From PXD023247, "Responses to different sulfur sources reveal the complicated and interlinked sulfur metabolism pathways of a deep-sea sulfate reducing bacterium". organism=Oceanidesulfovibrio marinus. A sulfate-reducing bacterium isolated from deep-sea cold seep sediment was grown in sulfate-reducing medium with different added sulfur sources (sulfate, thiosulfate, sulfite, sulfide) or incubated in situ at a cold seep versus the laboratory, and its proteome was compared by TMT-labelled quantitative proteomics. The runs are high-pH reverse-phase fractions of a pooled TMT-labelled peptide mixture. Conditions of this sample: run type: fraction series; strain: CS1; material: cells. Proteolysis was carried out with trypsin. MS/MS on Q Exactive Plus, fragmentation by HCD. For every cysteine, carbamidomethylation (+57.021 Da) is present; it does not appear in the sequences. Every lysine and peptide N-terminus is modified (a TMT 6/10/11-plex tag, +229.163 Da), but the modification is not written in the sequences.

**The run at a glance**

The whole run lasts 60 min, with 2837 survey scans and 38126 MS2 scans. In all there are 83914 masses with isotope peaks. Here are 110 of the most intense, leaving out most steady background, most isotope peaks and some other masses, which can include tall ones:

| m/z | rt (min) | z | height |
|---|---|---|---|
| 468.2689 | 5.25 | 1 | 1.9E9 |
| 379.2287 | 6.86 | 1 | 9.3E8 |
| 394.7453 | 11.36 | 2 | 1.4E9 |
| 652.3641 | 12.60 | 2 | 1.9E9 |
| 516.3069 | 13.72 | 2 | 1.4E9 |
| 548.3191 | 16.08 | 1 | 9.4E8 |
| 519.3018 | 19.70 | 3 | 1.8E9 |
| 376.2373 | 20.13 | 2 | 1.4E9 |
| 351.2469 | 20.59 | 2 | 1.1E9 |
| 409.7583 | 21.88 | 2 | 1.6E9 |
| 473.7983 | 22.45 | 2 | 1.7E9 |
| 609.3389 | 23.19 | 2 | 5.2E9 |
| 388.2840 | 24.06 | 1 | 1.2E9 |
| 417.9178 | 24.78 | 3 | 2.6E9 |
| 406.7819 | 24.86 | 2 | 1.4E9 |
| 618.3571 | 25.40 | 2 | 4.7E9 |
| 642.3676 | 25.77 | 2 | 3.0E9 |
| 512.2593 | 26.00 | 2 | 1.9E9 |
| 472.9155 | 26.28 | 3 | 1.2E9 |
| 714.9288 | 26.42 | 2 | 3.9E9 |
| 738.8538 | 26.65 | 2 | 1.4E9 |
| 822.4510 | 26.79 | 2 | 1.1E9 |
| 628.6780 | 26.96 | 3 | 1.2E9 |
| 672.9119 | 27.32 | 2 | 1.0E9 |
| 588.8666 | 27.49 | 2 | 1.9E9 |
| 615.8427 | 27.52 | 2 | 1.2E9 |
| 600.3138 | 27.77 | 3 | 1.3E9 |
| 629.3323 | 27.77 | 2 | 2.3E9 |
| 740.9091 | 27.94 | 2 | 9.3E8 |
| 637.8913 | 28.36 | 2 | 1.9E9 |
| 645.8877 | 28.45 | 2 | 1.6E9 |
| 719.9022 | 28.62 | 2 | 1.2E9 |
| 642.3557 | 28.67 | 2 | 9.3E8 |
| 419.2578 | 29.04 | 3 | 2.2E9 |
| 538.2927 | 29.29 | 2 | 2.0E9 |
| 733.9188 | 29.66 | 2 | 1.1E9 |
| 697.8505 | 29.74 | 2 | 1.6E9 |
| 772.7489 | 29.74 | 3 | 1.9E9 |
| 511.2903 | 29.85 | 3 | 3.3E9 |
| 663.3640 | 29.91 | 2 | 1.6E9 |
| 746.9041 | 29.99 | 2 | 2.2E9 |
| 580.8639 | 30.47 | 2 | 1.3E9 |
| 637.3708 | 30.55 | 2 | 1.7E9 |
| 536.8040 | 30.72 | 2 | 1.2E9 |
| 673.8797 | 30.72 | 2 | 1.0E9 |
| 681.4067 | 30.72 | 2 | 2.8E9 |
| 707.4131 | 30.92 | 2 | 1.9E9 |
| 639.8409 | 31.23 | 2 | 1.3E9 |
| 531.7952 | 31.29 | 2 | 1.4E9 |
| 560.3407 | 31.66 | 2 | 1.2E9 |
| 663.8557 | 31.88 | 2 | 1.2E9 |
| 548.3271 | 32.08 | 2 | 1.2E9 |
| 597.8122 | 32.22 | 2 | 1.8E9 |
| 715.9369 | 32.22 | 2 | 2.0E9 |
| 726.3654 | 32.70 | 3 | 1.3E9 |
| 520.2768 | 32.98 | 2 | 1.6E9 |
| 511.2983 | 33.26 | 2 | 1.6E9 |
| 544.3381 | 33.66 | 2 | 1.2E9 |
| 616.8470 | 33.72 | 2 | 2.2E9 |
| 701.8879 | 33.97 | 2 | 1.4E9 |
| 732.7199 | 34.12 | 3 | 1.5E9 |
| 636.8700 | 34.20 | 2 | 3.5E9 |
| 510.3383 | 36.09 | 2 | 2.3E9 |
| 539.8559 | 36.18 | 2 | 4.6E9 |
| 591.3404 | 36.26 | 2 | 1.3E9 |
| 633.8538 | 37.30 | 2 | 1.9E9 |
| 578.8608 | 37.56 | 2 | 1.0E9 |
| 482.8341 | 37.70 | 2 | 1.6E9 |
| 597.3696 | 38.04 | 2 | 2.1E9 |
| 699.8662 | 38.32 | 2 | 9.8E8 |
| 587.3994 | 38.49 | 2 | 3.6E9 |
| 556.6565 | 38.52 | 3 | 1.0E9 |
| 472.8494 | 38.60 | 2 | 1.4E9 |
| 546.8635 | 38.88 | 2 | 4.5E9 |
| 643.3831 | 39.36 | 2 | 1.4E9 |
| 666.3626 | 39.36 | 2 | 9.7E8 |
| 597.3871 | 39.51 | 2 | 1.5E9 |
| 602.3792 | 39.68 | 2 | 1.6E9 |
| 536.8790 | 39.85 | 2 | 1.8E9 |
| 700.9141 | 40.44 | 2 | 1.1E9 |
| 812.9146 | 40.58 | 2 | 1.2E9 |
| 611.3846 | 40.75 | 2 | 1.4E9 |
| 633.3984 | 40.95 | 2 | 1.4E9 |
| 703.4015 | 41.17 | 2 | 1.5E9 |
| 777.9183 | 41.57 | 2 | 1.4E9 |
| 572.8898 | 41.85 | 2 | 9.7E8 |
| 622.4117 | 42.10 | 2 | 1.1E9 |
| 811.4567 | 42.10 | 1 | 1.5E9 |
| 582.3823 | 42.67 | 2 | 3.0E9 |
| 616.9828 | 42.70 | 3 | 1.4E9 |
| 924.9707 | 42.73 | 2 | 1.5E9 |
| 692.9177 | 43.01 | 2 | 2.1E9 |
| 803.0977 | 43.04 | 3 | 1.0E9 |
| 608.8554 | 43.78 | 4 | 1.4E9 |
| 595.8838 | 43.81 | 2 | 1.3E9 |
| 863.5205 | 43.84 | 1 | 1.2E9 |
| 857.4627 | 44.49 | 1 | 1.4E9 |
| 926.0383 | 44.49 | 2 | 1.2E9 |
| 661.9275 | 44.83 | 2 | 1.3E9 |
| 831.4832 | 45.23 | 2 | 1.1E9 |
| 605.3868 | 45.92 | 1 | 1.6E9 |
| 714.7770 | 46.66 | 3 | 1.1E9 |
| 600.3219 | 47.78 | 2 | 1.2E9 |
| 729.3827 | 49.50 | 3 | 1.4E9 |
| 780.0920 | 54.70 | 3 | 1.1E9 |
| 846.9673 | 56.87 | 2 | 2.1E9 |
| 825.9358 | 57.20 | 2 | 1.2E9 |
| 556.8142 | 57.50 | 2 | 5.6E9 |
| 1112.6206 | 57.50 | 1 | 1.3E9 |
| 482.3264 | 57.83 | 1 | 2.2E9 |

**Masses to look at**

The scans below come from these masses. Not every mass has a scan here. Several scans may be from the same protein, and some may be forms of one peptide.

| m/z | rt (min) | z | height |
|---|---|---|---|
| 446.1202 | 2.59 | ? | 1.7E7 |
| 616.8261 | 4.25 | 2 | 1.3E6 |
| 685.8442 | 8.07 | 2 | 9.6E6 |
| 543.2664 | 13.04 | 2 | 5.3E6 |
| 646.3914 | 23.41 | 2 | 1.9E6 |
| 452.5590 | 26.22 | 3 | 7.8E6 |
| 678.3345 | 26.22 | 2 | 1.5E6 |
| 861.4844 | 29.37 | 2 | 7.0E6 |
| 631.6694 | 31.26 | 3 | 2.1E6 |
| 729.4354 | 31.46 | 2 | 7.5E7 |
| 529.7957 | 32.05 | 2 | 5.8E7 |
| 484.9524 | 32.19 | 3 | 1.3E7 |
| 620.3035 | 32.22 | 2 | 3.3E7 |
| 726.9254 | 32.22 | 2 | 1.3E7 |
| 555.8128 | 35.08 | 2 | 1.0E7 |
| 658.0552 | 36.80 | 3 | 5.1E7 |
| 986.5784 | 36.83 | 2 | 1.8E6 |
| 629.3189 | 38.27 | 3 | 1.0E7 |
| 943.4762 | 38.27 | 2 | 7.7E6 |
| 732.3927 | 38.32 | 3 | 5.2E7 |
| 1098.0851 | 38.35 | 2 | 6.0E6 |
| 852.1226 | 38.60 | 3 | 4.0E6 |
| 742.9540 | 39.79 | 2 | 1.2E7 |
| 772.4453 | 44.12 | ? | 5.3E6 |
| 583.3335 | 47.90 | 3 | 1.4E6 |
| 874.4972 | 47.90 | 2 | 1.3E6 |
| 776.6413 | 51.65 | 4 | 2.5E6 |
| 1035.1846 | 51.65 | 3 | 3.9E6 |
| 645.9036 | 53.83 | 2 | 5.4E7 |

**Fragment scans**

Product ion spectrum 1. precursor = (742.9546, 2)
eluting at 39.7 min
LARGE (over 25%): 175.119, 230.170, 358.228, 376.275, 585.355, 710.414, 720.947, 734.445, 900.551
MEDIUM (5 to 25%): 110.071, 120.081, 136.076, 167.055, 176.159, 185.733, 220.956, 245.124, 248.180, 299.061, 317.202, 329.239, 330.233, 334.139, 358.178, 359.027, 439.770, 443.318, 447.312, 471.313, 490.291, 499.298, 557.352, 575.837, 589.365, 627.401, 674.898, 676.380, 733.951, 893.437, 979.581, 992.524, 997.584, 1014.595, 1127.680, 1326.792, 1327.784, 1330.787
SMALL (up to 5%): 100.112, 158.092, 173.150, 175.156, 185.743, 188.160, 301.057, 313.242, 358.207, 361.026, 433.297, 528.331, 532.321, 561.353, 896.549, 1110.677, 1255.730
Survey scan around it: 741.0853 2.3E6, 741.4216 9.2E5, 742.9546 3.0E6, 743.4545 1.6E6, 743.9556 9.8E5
Rank 1: QLNPTITIISR
Match confidence: very strong, 99%
Matched peaks: [(230.170, "tag ion"), (358.228, "b1"), (585.355, "b3"), (734.445, "prec-NH3(2+)"), (175.119, "y1"), (900.551, "y8"), (471.313, "b2"), (1127.680, "y10"), (733.951, "prec-H2O(2+)"), (1014.595, "y9"), (330.233, "a1"), (997.584, "b7"), (245.124, "y2-NH3"), (589.365, "y5"), (443.318, "a2"), (979.581, "b7-H2O"), (1110.677, "b8"), (158.092, "y1-NH3"), (358.207, "y3-NH3")]

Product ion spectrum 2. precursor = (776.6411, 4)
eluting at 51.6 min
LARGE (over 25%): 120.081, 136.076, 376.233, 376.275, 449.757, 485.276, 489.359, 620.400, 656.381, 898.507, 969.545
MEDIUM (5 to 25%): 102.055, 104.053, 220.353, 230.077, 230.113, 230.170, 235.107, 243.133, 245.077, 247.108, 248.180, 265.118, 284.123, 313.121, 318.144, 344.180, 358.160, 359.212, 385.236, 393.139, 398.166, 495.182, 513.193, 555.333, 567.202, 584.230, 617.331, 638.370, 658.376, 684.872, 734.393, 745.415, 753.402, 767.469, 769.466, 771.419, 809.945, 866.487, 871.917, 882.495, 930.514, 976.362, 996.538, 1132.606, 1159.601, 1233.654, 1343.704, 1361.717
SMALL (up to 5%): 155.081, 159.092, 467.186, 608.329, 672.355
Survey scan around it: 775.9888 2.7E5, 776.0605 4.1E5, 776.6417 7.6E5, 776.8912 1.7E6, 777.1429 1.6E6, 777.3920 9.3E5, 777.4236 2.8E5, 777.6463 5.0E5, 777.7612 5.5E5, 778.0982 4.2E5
Rank 1: EPVTLEAYTQPGENDAYNDFMLK
Match confidence: very strong, 99%
Matched peaks: [(376.275, "y1"), (489.359, "y2"), (136.076, "imm Y"), (620.400, "y3"), (969.545, "b7"), (120.081, "imm F"), (656.381, "b4"), (898.507, "b6"), (767.469, "y4"), (769.466, "b5"), (513.193, "int. PGEND"), (871.917, "y13(2+)"), (230.170, "tag ion"), (555.333, "b3"), (882.495, "y5"), (102.055, "imm E"), (243.133, "int. LE"), (1132.606, "b8"), (996.538, "y6"), (359.212, "b1"), (230.113, "int. TQ"), (398.166, "int. PGEN"), (638.370, "b4-H2O"), (284.123, "int. PGE"), (1361.717, "b10"), (230.077, "int. ND"), (584.230, "int. PGENDA"), (265.118, "int. YT"), (235.107, "int. AY"), (1159.601, "y7"), (393.139, "int. YND"), (104.053, "imm M"), (1343.704, "b10-H2O"), (344.180, "int. TLE"), (247.108, "int. YT-H2O"), (1233.654, "b9"), (155.081, "int. PG")]

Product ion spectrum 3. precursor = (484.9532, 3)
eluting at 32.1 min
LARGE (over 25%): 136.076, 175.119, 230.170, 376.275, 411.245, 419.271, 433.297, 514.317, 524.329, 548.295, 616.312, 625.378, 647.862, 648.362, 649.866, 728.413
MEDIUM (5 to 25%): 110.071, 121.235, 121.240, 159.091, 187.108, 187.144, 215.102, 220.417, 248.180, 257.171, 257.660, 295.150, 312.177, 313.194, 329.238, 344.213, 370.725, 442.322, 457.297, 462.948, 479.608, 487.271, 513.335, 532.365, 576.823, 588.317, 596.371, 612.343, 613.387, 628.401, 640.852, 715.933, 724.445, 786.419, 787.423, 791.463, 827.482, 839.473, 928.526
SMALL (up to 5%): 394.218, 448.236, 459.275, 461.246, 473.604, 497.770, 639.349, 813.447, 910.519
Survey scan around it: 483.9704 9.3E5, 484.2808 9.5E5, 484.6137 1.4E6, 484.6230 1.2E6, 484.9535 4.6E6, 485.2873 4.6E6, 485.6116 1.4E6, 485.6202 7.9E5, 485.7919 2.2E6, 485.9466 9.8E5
Rank 1: NLGVDVTIVHR at M+1
Match confidence: strong, 90%
Matched peaks: [(230.170, "tag ion"), (728.413, "b5"), (514.317, "b3"), (625.378, "y5"), (411.245, "y3"), (175.119, "y1"), (524.329, "y4"), (110.071, "imm H"), (613.387, "b4"), (312.177, "y2"), (344.213, "b1"), (457.297, "b2"), (839.473, "y7"), (724.445, "y6"), (313.194, "y5(2+)"), (827.482, "b6"), (295.150, "y2-NH3"), (928.526, "b7"), (394.218, "y3-NH3"), (910.519, "b7-H2O")]

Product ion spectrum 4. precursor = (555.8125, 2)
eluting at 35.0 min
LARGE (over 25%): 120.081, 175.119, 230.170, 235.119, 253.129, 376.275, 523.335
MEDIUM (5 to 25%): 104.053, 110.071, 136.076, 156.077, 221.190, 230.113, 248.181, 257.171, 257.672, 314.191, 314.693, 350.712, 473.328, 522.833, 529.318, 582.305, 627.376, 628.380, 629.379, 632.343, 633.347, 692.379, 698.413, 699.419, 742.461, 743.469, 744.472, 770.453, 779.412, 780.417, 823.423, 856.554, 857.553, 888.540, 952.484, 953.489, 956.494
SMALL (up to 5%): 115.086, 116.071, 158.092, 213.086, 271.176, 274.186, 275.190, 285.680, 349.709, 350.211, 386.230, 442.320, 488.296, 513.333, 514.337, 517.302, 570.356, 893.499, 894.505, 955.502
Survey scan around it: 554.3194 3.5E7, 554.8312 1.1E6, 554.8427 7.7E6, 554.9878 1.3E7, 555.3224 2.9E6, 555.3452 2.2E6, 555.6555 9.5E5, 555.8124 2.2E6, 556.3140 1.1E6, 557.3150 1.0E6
Rank 1: GLEYMIR
Match confidence: strong, 90%
Matched peaks: [(230.170, "tag ion"), (175.119, "y1"), (692.379, "b4"), (823.423, "b5"), (529.318, "b3"), (136.076, "imm Y"), (582.305, "y4"), (104.053, "imm M"), (271.176, "y2-NH3"), (158.092, "y1-NH3")]

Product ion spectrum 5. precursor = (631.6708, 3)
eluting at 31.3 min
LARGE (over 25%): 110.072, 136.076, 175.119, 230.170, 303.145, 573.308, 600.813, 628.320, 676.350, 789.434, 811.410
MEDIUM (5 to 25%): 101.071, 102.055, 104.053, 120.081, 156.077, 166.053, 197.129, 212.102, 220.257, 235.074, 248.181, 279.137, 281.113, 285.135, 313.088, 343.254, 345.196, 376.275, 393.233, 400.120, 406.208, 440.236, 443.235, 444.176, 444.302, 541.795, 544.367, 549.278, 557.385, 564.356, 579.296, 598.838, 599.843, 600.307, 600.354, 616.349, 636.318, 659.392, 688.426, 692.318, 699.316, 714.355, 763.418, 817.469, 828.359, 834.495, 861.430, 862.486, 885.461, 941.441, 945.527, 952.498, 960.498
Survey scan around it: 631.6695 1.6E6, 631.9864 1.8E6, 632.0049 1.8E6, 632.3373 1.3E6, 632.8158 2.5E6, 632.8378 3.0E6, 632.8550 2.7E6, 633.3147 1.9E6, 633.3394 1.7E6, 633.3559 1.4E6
Rank 1: TLIMEQHPNVYYR
Match confidence: very strong, 98%
Matched peaks: [(110.072, "imm H"), (136.076, "imm Y"), (811.410, "y6"), (230.170, "tag ion"), (175.119, "y1"), (945.527, "b6"), (557.385, "b3"), (817.469, "b5"), (688.426, "b4"), (444.302, "b2"), (102.055, "imm E"), (101.071, "imm Q"), (714.355, "y5"), (104.053, "imm M"), (406.208, "y6(2+)"), (541.795, "b7(2+)"), (600.307, "y4")]

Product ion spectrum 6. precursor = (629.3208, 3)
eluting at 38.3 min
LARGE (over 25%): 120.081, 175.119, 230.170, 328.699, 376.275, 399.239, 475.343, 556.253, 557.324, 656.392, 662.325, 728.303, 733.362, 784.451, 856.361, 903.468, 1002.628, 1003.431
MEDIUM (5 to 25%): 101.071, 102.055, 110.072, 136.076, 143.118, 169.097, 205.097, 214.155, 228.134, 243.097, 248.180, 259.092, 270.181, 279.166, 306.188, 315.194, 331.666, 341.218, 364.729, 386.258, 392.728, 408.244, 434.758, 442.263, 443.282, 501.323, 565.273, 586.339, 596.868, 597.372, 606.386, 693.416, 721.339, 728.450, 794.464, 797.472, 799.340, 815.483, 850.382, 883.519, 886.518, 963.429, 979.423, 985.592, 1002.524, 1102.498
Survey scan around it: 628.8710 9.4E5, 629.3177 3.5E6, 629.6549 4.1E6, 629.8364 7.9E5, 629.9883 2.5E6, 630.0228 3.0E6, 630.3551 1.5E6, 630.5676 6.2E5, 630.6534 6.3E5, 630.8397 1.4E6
Rank 1: GVGNVQVFGAGDYSMR
Match confidence: very strong, 99%
Matched peaks: [(557.324, "b4"), (784.451, "b6"), (120.081, "imm F"), (856.361, "y8"), (1003.431, "y9"), (230.170, "tag ion"), (656.392, "b5"), (175.119, "y1"), (556.253, "y4"), (728.303, "y6"), (101.071, "imm Q"), (1102.498, "y10"), (799.340, "y7"), (883.519, "b7"), (386.258, "b2"), (136.076, "imm Y"), (443.282, "b3")]

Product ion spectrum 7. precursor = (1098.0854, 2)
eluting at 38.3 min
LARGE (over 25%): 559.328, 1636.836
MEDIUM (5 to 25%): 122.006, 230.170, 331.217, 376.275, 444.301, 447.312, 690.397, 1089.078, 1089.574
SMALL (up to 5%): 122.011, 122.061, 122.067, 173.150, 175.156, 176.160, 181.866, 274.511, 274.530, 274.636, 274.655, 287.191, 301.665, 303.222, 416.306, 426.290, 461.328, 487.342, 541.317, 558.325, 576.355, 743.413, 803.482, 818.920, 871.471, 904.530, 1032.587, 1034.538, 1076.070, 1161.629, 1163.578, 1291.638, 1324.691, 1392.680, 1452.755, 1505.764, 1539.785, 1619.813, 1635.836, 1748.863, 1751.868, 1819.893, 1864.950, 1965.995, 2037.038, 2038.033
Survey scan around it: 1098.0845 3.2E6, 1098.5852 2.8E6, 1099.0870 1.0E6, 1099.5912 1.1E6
Rank 1: TIDPSQYEQTLNEAK
Match confidence: very strong, 99%
Matched peaks: [(559.328, "b3"), (1636.836, "y12"), (1089.574, "prec-NH3(2+)"), (230.170, "tag ion"), (376.275, "y1"), (447.312, "y2"), (331.217, "b1"), (444.301, "b2"), (1089.078, "prec-H2O(2+)"), (690.397, "y4"), (904.530, "y6"), (1032.587, "y7"), (576.355, "y3"), (1751.868, "y13"), (803.482, "y5"), (1619.813, "b12"), (871.471, "b6"), (1324.691, "y9"), (1161.629, "y8"), (1163.578, "b8"), (1034.538, "b7"), (416.306, "a2"), (1291.638, "b9"), (1748.863, "b13"), (1819.893, "b14"), (743.413, "b5"), (303.222, "a1"), (1392.680, "b10"), (1452.755, "y10"), (1505.764, "b11"), (818.920, "y12(2+)"), (426.290, "b2-H2O"), (541.317, "b3-H2O"), (1539.785, "y11"), (1864.950, "y14")]

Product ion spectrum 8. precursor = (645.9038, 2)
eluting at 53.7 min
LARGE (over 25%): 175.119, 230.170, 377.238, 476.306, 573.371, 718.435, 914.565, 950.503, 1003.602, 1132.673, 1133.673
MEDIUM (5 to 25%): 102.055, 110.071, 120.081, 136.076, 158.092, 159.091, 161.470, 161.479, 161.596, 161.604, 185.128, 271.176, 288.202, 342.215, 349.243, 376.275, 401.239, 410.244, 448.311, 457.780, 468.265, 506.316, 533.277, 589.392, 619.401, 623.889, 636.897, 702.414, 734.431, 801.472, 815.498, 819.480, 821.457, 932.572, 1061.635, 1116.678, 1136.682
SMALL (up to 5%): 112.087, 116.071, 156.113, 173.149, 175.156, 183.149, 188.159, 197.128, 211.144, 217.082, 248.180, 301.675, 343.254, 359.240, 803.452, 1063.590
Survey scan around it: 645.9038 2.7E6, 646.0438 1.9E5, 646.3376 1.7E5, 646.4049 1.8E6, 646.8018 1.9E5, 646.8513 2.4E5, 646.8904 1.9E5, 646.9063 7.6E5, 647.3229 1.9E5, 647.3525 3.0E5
Rank 1: FVLETLALR
Match confidence: very strong, 99%
Matched peaks: [(175.119, "y1"), (230.170, "tag ion"), (914.565, "y8"), (377.238, "b1"), (1003.602, "b7"), (573.371, "y5"), (476.306, "b2"), (718.435, "b4"), (819.480, "b5"), (815.498, "y7"), (120.081, "imm F"), (349.243, "a1"), (271.176, "y2-NH3"), (636.897, "prec-H2O(2+)"), (932.572, "b6"), (158.092, "y1-NH3"), (589.392, "b3"), (801.472, "b5-H2O"), (102.055, "imm E"), (342.215, "y3-NH3"), (702.414, "y6"), (448.311, "a2"), (185.128, "int. LA"), (288.202, "y2"), (1116.678, "b8"), (112.087, "imm R-NH3"), (359.240, "y3")]

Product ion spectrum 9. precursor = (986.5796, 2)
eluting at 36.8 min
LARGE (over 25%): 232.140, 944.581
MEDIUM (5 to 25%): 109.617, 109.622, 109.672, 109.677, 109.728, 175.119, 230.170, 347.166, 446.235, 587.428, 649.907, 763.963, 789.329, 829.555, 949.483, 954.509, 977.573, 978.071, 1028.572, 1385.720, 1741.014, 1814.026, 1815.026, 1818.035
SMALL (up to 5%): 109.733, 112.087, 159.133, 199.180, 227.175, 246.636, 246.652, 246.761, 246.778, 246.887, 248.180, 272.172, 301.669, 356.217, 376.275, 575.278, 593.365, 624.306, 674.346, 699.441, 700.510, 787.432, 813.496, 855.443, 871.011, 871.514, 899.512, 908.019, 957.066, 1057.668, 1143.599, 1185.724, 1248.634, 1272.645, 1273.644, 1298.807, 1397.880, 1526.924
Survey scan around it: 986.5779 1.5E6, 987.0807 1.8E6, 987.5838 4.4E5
Rank 1: KIEDIQIVEVDGR
Match confidence: very strong, 99%
Matched peaks: [(232.140, "y2"), (944.581, "b4"), (1028.572, "y9"), (1741.014, "b11"), (587.428, "b1"), (230.170, "tag ion"), (978.071, "prec-NH3(2+)"), (763.963, "b9(2+)"), (446.235, "y4"), (175.119, "y1"), (347.166, "y3"), (649.907, "b7(2+)"), (1385.720, "y12"), (829.555, "b3"), (977.573, "prec-H2O(2+)"), (699.441, "b8(2+)"), (871.514, "b11(2+)+i"), (1526.924, "b9"), (700.510, "b2"), (593.365, "b6(2+)"), (575.278, "y5"), (1185.724, "b6"), (1143.599, "y10"), (1298.807, "b7"), (813.496, "b10(2+)"), (871.011, "b11(2+)"), (674.346, "y6"), (1057.668, "b5"), (1397.880, "b8"), (1273.644, "y11+i"), (112.087, "imm R-NH3"), (787.432, "y7"), (1272.645, "y11")]

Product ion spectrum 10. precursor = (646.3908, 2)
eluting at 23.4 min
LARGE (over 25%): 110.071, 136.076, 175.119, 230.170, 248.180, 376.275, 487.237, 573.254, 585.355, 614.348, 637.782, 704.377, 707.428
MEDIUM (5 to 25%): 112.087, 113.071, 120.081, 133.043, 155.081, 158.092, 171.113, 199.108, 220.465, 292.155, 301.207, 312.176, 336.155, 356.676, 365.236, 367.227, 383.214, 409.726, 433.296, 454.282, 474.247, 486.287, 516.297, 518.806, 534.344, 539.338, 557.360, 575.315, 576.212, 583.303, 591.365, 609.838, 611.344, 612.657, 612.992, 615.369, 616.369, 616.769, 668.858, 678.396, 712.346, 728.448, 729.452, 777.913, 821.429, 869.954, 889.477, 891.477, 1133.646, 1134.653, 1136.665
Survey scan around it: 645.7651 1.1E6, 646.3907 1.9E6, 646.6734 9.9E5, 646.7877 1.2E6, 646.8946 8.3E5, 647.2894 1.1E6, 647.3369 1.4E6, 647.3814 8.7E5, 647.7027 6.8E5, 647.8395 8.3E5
Rank 1: AGGAVPAYK
Match confidence: very strong, 99%
Matched peaks: [(230.170, "tag ion"), (707.428, "y4"), (376.275, "y1"), (585.355, "b5"), (136.076, "imm Y"), (486.287, "b4"), (301.207, "b1"), (539.338, "y2"), (557.360, "a5")]

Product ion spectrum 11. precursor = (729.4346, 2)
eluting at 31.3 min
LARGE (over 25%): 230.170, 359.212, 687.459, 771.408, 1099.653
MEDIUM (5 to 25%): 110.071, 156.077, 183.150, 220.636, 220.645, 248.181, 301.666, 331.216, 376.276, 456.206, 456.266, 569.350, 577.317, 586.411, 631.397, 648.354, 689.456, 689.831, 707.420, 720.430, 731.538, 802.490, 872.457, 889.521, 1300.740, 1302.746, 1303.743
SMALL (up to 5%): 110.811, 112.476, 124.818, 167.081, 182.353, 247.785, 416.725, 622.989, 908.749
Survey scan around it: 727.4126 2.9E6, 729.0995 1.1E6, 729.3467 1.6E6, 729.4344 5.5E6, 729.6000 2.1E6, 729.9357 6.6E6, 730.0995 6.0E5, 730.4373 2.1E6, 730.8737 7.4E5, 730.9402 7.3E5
Rank 1: EPISDTPLK
Match confidence: very strong, 99%
Matched peaks: [(359.212, "b1"), (230.170, "tag ion"), (687.459, "y4"), (1099.653, "y8"), (771.408, "b5"), (586.411, "y3"), (331.216, "a1"), (376.276, "y1"), (569.350, "b3"), (720.430, "prec-H2O(2+)"), (889.521, "y6"), (456.266, "b2"), (872.457, "b6"), (802.490, "y5")]

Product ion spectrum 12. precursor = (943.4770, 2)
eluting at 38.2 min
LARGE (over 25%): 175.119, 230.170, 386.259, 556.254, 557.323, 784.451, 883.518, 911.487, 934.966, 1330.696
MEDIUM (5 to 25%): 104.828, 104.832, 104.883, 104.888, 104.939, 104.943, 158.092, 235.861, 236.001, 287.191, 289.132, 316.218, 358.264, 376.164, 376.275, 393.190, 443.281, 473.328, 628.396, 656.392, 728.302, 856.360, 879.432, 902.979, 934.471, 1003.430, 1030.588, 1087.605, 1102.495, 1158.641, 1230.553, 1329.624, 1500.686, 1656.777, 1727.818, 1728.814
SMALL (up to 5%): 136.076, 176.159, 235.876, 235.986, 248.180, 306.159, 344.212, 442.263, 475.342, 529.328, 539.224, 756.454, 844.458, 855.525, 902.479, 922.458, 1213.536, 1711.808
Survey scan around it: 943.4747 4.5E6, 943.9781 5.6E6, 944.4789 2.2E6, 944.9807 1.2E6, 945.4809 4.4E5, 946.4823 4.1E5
Same neutral mass as scan 6, at another charge and at about the same time. The peaks in common include that scan's b6, b7, y1, y4, y6, y8, y9 and y10.
Rank 1: GVGNVQVFGAGDYSMR
Match confidence: very strong, 99%
Matched peaks: [(556.254, "y4"), (175.119, "y1"), (230.170, "tag ion"), (934.966, "prec-NH3(2+)"), (784.451, "b6"), (883.518, "b7"), (1330.696, "b12"), (386.259, "b2"), (557.323, "b4"), (656.392, "b5"), (287.191, "b1"), (1003.430, "y9"), (358.264, "a2"), (934.471, "prec-H2O(2+)"), (1030.588, "b8"), (856.360, "y8"), (1230.553, "y11"), (1500.686, "y14"), (628.396, "a5"), (443.281, "b3"), (1102.495, "y10"), (393.190, "y3"), (289.132, "y2-NH3"), (158.092, "y1-NH3"), (376.164, "y3-NH3"), (728.302, "y6"), (1158.641, "b10"), (1087.605, "b9"), (1329.624, "y12"), (855.525, "a7"), (136.076, "imm Y"), (306.159, "y2"), (756.454, "a6"), (1213.536, "y11-NH3"), (539.224, "y4-NH3"), (529.328, "a4")]

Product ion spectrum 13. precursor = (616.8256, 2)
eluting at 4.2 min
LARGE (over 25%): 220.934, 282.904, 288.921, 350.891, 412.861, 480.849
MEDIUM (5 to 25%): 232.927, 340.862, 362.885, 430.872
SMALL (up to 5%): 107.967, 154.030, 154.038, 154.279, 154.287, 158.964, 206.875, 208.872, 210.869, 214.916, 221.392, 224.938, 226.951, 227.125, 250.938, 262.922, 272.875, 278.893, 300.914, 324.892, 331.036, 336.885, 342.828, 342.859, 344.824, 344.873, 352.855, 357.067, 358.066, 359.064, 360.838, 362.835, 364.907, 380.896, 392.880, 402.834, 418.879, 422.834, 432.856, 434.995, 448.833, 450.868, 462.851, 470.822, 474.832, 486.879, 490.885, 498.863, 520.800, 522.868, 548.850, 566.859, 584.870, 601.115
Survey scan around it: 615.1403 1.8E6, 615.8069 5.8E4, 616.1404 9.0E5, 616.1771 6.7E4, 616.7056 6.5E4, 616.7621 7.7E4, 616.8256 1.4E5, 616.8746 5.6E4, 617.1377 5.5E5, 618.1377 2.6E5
Rank 1: none found

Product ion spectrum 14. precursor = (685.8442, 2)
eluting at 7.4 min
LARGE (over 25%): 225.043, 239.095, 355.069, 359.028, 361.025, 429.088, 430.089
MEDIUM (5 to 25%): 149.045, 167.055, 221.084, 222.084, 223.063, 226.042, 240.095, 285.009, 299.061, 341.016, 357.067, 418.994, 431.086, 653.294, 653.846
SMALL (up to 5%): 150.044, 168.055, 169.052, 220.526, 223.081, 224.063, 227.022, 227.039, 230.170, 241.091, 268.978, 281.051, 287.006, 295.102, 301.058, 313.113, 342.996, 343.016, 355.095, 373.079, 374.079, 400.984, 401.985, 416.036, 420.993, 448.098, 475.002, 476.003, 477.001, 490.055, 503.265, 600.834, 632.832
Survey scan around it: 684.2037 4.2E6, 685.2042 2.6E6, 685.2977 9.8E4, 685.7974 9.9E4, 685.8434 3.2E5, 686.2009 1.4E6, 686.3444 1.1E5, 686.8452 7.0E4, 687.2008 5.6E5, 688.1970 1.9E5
Rank 1: none found

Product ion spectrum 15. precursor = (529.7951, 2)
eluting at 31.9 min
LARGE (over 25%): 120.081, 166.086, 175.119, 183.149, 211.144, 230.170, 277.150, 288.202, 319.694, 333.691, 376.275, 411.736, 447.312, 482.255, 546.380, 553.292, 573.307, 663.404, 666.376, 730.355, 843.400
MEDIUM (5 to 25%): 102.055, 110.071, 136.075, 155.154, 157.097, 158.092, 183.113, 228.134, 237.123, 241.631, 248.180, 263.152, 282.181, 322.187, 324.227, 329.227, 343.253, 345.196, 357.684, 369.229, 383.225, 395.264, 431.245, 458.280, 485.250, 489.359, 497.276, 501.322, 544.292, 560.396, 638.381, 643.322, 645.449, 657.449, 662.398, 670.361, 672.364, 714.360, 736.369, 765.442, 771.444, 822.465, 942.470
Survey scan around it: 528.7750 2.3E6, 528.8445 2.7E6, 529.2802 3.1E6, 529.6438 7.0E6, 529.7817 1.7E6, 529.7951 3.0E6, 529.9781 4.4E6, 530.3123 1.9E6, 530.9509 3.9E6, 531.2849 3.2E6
Rank 1: DHAIVGAF
Match confidence: very strong, 99%
Matched peaks: [(553.292, "b3"), (166.086, "y1"), (333.691, "b4(2+)"), (230.170, "tag ion"), (120.081, "imm F"), (666.376, "b4"), (411.736, "b6(2+)"), (482.255, "b2"), (322.187, "int. HAI"), (110.071, "imm H"), (237.123, "y2"), (345.196, "b1"), (383.225, "b5(2+)"), (228.134, "int. VGA"), (765.442, "b5"), (638.381, "a4"), (822.465, "b6")]

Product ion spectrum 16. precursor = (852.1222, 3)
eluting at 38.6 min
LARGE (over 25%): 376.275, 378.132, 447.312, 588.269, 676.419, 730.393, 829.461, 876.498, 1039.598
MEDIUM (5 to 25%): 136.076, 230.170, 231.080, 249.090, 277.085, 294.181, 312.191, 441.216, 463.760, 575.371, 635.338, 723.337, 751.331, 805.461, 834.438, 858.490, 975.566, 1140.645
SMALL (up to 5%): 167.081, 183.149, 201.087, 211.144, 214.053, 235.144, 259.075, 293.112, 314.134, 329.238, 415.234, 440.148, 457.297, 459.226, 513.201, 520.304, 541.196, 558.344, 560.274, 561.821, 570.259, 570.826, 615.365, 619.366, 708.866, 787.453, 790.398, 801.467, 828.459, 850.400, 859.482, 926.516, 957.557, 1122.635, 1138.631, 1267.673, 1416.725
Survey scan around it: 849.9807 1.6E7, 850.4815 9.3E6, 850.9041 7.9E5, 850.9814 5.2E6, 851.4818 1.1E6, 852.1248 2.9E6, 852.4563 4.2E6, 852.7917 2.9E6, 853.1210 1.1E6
Rank 1: VQSADVPITM[+15.9949]EYVAETQAK
Match confidence: very strong, 99%
Matched peaks: [(829.461, "b6"), (447.312, "y2"), (376.275, "y1"), (876.498, "y6"), (1039.598, "b8"), (676.419, "y4"), (588.269, "int. PITM[+15.9949]E"), (730.393, "b5"), (378.132, "int. TM[+15.9949]E"), (575.371, "y3"), (805.461, "y5"), (975.566, "y7"), (294.181, "int. PIT-H2O"), (249.090, "int. TM[+15.9949]"), (277.085, "int. M[+15.9949]E"), (230.170, "tag ion"), (231.080, "int. TM[+15.9949]-H2O"), (1140.645, "b9"), (136.076, "imm Y"), (312.191, "int. PIT"), (751.331, "int. PITM[+15.9949]EY"), (858.490, "y6-H2O"), (440.148, "int. M[+15.9949]EY"), (541.196, "int. TM[+15.9949]EY"), (787.453, "y5-H2O"), (1138.631, "y8"), (558.344, "y3-NH3"), (183.149, "int. PI-CO"), (615.365, "b4"), (211.144, "int. PI"), (329.238, "b1"), (459.226, "int. PITM[+15.9949]"), (926.516, "b7"), (457.297, "b2"), (201.087, "int. AE"), (1416.725, "b11"), (801.467, "a6"), (1267.673, "y9"), (293.112, "int. EY"), (259.075, "int. M[+15.9949]E-H2O"), (1122.635, "b9-H2O"), (957.557, "y7-H2O")]

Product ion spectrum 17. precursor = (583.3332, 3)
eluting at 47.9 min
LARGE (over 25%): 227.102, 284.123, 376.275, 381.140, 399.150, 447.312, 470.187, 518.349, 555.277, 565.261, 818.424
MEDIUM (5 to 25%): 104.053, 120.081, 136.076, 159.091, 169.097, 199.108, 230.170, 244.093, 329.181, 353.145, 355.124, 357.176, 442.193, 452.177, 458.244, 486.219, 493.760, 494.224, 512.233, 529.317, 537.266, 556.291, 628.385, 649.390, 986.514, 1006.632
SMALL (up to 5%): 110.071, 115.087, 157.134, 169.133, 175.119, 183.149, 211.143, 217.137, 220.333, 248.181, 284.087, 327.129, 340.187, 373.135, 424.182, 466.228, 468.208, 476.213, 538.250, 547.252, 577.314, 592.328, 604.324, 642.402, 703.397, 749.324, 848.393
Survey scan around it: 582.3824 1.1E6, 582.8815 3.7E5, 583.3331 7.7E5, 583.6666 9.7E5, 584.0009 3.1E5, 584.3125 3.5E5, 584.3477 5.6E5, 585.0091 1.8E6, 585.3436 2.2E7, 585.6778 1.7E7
Rank 1: WTSVDPALMAAK
Match confidence: very strong, 99%
Matched peaks: [(518.349, "y3"), (447.312, "y2"), (284.123, "int. DPA"), (818.424, "b5"), (376.275, "y1"), (986.514, "b7"), (649.390, "y4"), (230.170, "tag ion"), (159.091, "imm W"), (104.053, "imm M"), (703.397, "b4"), (604.324, "b3")]

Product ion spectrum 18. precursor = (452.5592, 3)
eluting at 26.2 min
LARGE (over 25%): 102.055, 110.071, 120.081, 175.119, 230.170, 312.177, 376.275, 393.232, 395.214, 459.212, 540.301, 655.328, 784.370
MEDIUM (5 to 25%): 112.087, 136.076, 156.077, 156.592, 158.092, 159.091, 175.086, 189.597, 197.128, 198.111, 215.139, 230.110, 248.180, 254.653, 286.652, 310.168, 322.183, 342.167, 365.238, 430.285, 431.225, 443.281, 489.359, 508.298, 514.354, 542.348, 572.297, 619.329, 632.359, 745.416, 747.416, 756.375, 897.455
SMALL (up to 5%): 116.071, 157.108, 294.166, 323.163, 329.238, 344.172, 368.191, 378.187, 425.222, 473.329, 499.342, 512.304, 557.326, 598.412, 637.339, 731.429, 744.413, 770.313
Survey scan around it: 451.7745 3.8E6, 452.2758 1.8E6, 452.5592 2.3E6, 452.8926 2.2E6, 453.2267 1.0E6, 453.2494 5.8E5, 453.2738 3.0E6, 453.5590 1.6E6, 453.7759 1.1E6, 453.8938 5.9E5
Rank 1: YFDELM[+15.9949]HR
Match confidence: very strong, 99%
Matched peaks: [(175.119, "y1"), (655.328, "b3"), (395.214, "y3-CH4SO"), (784.370, "b4"), (393.232, "b1"), (120.081, "imm F"), (312.177, "y2"), (102.055, "imm E"), (230.170, "tag ion"), (459.212, "y3"), (540.301, "b2"), (110.071, "imm H"), (508.298, "y4-CH4SO"), (158.092, "y1-NH3"), (156.592, "y2(2+)"), (342.167, "y5-H2O(2+)"), (112.087, "imm R-NH3"), (572.297, "y4"), (756.375, "a4"), (431.225, "prec-CH4SO(3+)"), (365.238, "a1"), (286.652, "y4(2+)"), (198.111, "y3-CH4SO(2+)"), (254.653, "y4-CH4SO(2+)"), (897.455, "b5"), (230.110, "y3(2+)"), (136.076, "imm Y"), (637.339, "y5-CH4SO"), (512.304, "a2"), (294.166, "y2-H2O"), (157.108, "y1-H2O")]

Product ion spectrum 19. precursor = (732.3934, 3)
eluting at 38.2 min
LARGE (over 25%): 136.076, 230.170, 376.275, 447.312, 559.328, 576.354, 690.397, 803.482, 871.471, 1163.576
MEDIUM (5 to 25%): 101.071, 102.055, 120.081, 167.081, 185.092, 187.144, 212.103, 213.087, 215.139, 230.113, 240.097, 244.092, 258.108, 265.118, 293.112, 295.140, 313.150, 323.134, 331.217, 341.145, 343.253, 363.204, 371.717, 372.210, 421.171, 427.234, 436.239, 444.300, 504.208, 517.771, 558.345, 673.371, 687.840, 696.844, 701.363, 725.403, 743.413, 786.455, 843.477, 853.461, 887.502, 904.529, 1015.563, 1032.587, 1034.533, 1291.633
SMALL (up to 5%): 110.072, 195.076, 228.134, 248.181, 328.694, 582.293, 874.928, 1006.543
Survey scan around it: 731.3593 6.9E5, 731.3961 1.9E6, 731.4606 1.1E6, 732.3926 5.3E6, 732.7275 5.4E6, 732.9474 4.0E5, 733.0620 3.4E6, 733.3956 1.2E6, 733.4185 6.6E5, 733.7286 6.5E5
Same neutral mass as scan 7, at another charge and at about the same time. The peaks in common include scan 7's b9, y1, y2, y3, y4, y5, y6 and y7.
Rank 1: TIDPSQYEQTLNEAK
Match confidence: very strong, 99%
Matched peaks: [(690.397, "y4"), (447.312, "y2"), (559.328, "b3"), (136.076, "imm Y"), (871.471, "b6"), (376.275, "y1"), (576.354, "y3"), (803.482, "y5"), (230.170, "tag ion"), (1163.576, "b8"), (293.112, "int. YE"), (1034.533, "b7"), (212.103, "int. QT-H2O"), (743.413, "b5"), (904.529, "y6"), (101.071, "imm Q"), (673.371, "y4-NH3"), (725.403, "b5-H2O"), (444.300, "b2"), (240.097, "int. EQ-H2O"), (230.113, "int. QT"), (421.171, "int. QYE"), (187.144, "int. TL-CO"), (295.140, "int. PSQ-H2O"), (244.092, "int. NE"), (558.345, "y3-H2O"), (1032.587, "y7"), (853.461, "b6-H2O"), (843.477, "a6"), (887.502, "y6-NH3"), (786.455, "y5-NH3"), (213.087, "int. DP"), (167.081, "int. PS-H2O"), (313.150, "int. PSQ"), (1291.633, "b9"), (265.118, "int. YE-CO"), (258.108, "int. EQ"), (102.055, "imm E"), (1015.563, "y7-NH3"), (331.217, "b1"), (185.092, "int. PS"), (215.139, "int. TL"), (228.134, "int. LN"), (1006.543, "a7")]

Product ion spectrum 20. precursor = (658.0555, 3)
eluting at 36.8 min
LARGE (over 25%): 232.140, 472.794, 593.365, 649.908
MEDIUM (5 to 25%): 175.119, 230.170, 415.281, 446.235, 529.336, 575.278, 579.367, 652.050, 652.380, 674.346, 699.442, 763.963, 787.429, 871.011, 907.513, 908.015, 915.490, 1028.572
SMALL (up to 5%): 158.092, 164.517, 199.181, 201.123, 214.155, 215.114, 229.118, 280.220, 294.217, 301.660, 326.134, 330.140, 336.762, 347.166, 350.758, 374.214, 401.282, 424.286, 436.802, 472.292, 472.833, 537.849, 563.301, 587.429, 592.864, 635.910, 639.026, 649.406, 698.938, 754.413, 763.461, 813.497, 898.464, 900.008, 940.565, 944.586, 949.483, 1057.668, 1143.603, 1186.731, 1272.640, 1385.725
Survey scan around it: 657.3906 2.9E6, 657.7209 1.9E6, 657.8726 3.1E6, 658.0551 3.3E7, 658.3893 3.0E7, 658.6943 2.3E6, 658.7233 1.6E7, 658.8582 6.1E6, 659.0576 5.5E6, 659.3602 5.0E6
Same neutral mass as scan 9, at another charge and at about the same time. The peaks in common include that scan's y4, y5, y6, y7, y9, y10, y11 and y12.
Rank 1: KIEDIQIVEVDGR
Match confidence: very strong, 99%
Matched peaks: [(232.140, "y2"), (472.794, "b4(2+)"), (593.365, "b6(2+)"), (649.908, "b7(2+)"), (871.011, "b11(2+)"), (529.336, "b5(2+)"), (763.963, "b9(2+)"), (699.442, "b8(2+)"), (674.346, "y6"), (1028.572, "y9"), (652.380, "prec-NH3(3+)"), (415.281, "b3(2+)"), (175.119, "y1"), (575.278, "y5"), (787.429, "y7"), (230.170, "tag ion"), (446.235, "y4"), (652.050, "prec-H2O(3+)"), (915.490, "y8"), (215.114, "y2-NH3"), (158.092, "y1-NH3"), (294.217, "b1(2+)"), (944.586, "b4"), (350.758, "b2(2+)"), (229.118, "int. DI"), (330.140, "y3-NH3"), (1143.603, "y10"), (563.301, "y10-H2O(2+)"), (813.497, "b10(2+)"), (347.166, "y3"), (587.429, "b1"), (898.464, "y8-NH3"), (1057.668, "b5"), (1272.640, "y11"), (201.123, "int. DI-CO"), (1385.725, "y12")]

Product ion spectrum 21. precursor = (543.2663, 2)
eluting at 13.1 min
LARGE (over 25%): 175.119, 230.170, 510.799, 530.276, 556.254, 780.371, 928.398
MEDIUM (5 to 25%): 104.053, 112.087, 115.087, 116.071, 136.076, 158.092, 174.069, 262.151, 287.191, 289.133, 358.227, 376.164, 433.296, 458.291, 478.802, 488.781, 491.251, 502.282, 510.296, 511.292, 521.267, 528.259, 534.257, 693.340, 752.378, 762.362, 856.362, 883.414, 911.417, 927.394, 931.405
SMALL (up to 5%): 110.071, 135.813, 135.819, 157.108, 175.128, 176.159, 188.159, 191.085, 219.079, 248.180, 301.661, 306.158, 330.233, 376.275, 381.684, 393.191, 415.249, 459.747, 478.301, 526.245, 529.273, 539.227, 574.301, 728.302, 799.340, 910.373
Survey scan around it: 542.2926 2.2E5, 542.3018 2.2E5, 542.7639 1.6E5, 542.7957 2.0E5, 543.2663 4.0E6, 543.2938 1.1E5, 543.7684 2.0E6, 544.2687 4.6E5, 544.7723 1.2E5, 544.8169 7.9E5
Against scan 12, the neutral mass is about 800.42 Da lighter. The peaks in common include scan 12's b1, y1, y2, y3, y4 and y6. Shifted by that mass: scan 12's b10 to 358.227 (b2 here), b12 to 530.276 (b4 here).
Rank 1: GAGDYSMR
Match confidence: very strong, 99%
Matched peaks: [(530.276, "b4"), (556.254, "y4"), (175.119, "y1"), (780.371, "b6"), (230.170, "tag ion"), (158.092, "y1-NH3"), (289.133, "y2-NH3"), (693.340, "b5"), (104.053, "imm M"), (136.076, "imm Y"), (534.257, "prec-H2O(2+)"), (112.087, "imm R-NH3"), (762.362, "b6-H2O"), (911.417, "b7"), (376.164, "y3-NH3"), (287.191, "b1"), (358.227, "b2"), (502.282, "a4"), (883.414, "a7"), (752.378, "a6"), (330.233, "a2"), (157.108, "y1-H2O"), (306.158, "y2"), (191.085, "int. SM-CO"), (219.079, "int. SM"), (539.227, "y4-NH3"), (393.191, "y3"), (415.249, "b3"), (799.340, "y7"), (728.302, "y6")]

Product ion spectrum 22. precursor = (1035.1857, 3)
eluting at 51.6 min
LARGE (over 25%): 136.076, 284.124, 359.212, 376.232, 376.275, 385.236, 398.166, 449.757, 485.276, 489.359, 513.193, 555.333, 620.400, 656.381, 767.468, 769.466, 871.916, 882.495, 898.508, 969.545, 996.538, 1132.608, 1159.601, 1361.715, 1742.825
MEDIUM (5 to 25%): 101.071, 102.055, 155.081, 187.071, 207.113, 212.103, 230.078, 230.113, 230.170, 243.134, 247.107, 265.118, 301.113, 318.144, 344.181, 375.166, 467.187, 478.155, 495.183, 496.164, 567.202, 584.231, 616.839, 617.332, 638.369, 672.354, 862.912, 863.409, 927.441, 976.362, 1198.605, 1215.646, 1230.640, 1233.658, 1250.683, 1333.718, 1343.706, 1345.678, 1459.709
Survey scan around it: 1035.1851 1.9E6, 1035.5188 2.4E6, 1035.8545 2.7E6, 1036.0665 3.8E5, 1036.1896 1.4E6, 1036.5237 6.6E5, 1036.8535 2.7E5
Same neutral mass as scan 2, in a different charge state and at about the same time. The peaks in common include that scan's y1, y2, y3, y4, y5, y6, y7 and y13(2+).
Rank 1: EPVTLEAYTQPGENDAYNDFMLK
Match confidence: very strong, 99%
Matched peaks: [(136.076, "imm Y"), (969.545, "b7"), (376.275, "y1"), (898.508, "b6"), (871.916, "y13(2+)"), (489.359, "y2"), (767.468, "y4"), (769.466, "b5"), (656.381, "b4"), (996.538, "y6"), (620.400, "y3"), (513.193, "int. PGEND"), (1361.715, "b10"), (1132.608, "b8"), (555.333, "b3"), (359.212, "b1"), (1159.601, "y7"), (284.124, "int. PGE"), (1742.825, "y13"), (882.495, "y5"), (398.166, "int. PGEN"), (1233.658, "b9"), (1343.706, "b10-H2O"), (1230.640, "y8"), (230.170, "tag ion"), (230.113, "int. TQ"), (247.107, "int. YT-H2O"), (102.055, "imm E"), (863.409, "y13-NH3(2+)"), (1215.646, "b9-H2O"), (243.134, "int. LE"), (265.118, "int. YT"), (638.369, "b4-H2O"), (155.081, "int. PG"), (584.231, "int. PGENDA"), (1459.709, "y10"), (344.181, "int. TLE"), (301.113, "int. GEN"), (862.912, "y13-H2O(2+)"), (101.071, "imm Q"), (230.078, "int. ND"), (1333.718, "a10"), (187.071, "int. GE"), (212.103, "int. TQ-H2O")]

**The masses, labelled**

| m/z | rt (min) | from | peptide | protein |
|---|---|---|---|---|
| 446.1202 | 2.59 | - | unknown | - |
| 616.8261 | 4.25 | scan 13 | unknown | - |
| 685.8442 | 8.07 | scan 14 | unknown | - |
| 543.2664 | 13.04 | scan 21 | GAGDYSMR | Multidrug efflux RND transporter permease subunit (A0ABX6NIG8) |
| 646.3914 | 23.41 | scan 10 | AGGAVPAYK | MobA-like NTP transferase domain-containing protein (A0ABX6NL05) |
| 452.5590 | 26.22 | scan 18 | YFDELM[+15.9949]HR | MobA-like NTP transferase domain-containing protein (A0ABX6NL05) |
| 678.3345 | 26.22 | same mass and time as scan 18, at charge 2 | YFDELM[+15.9949]HR | MobA-like NTP transferase domain-containing protein (A0ABX6NL05) |
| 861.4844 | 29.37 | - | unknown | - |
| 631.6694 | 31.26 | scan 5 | TLIMEQHPNVYYR | Phosphocholine cytidylyltransferase family protein (A0ABX6NBB6) |
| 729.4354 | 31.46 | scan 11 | EPISDTPLK | MobA-like NTP transferase domain-containing protein (A0ABX6NL05) |
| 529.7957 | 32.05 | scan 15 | DHAIVGAF | MobA-like NTP transferase domain-containing protein (A0ABX6NL05) |
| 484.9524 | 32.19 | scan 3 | NLGVDVTIVHR at M+1 | Thioredoxin reductase (A0A6P1ZNS9) |
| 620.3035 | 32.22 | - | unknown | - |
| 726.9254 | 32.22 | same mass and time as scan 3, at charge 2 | NLGVDVTIVHR at M+1 | Thioredoxin reductase (A0A6P1ZNS9) |
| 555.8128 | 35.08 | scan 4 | GLEYMIR | Phosphocholine cytidylyltransferase family protein (A0ABX6NBB6) |
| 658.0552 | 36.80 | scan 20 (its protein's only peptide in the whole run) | KIEDIQIVEVDGR | Anti-sigma factor antagonist (A0A6P1ZL02) (rests on one peptide) |
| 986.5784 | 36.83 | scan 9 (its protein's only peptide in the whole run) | KIEDIQIVEVDGR | Anti-sigma factor antagonist (A0A6P1ZL02) (rests on one peptide) |
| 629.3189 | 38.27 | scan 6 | GVGNVQVFGAGDYSMR | Multidrug efflux RND transporter permease subunit (A0ABX6NIG8) |
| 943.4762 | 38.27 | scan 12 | GVGNVQVFGAGDYSMR | Multidrug efflux RND transporter permease subunit (A0ABX6NIG8) |
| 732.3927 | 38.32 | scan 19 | TIDPSQYEQTLNEAK | Efflux RND transporter periplasmic adaptor subunit (A0A6P1ZHR5) |
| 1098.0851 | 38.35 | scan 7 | TIDPSQYEQTLNEAK | Efflux RND transporter periplasmic adaptor subunit (A0A6P1ZHR5) |
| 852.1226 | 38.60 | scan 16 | VQSADVPITM[+15.9949]EYVAETQAK | Efflux RND transporter periplasmic adaptor subunit (A0A6P1ZHR5) |
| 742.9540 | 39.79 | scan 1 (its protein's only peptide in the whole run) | QLNPTITIISR | Potassium channel protein (A0A6P1ZLY7) (rests on one peptide) |
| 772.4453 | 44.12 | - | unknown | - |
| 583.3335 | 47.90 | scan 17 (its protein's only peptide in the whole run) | WTSVDPALMAAK | Cupin fold metalloprotein, WbuC family (A0A6P1ZEL5) (rests on one peptide) |
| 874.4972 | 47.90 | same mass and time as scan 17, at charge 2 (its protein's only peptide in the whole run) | WTSVDPALMAAK | Cupin fold metalloprotein, WbuC family (A0A6P1ZEL5) (rests on one peptide) |
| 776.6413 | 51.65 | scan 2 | EPVTLEAYTQPGENDAYNDFMLK | Thioredoxin reductase (A0A6P1ZNS9) |
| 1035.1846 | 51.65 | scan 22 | EPVTLEAYTQPGENDAYNDFMLK | Thioredoxin reductase (A0A6P1ZNS9) |
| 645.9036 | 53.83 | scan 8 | FVLETLALR | Thioredoxin reductase (A0A6P1ZNS9) |

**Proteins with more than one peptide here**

- Scans 2, 3, 8 and 22: 3 peptides of Thioredoxin reductase (DQK91_04785, A0A6P1ZNS9). These scans cover residues 52-74, 234-242 and 449-459 of its 598 residues.
- Scans 4 and 5: 2 peptides of Phosphocholine cytidylyltransferase family protein (E8L03_01310, A0ABX6NBB6). These scans cover residues 56-68 and 184-190 of its 223 residues.
- Scans 6, 12 and 21: 2 peptides of Multidrug efflux RND transporter permease subunit (E8L03_16125, A0ABX6NIG8). These scans cover residues 171-186 of its 1078 residues.
- Scans 7, 16 and 19: 2 peptides of Efflux RND transporter periplasmic adaptor subunit (DQK91_15645, A0A6P1ZHR5). These scans cover residues 59-77 and 109-123 of its 420 residues.
- Scans 10, 11, 15 and 18: 4 peptides of MobA-like NTP transferase domain-containing protein (E8L03_15685, A0ABX6NL05). These scans cover residues 120-128, 184-191 and 421-437 of its 542 residues.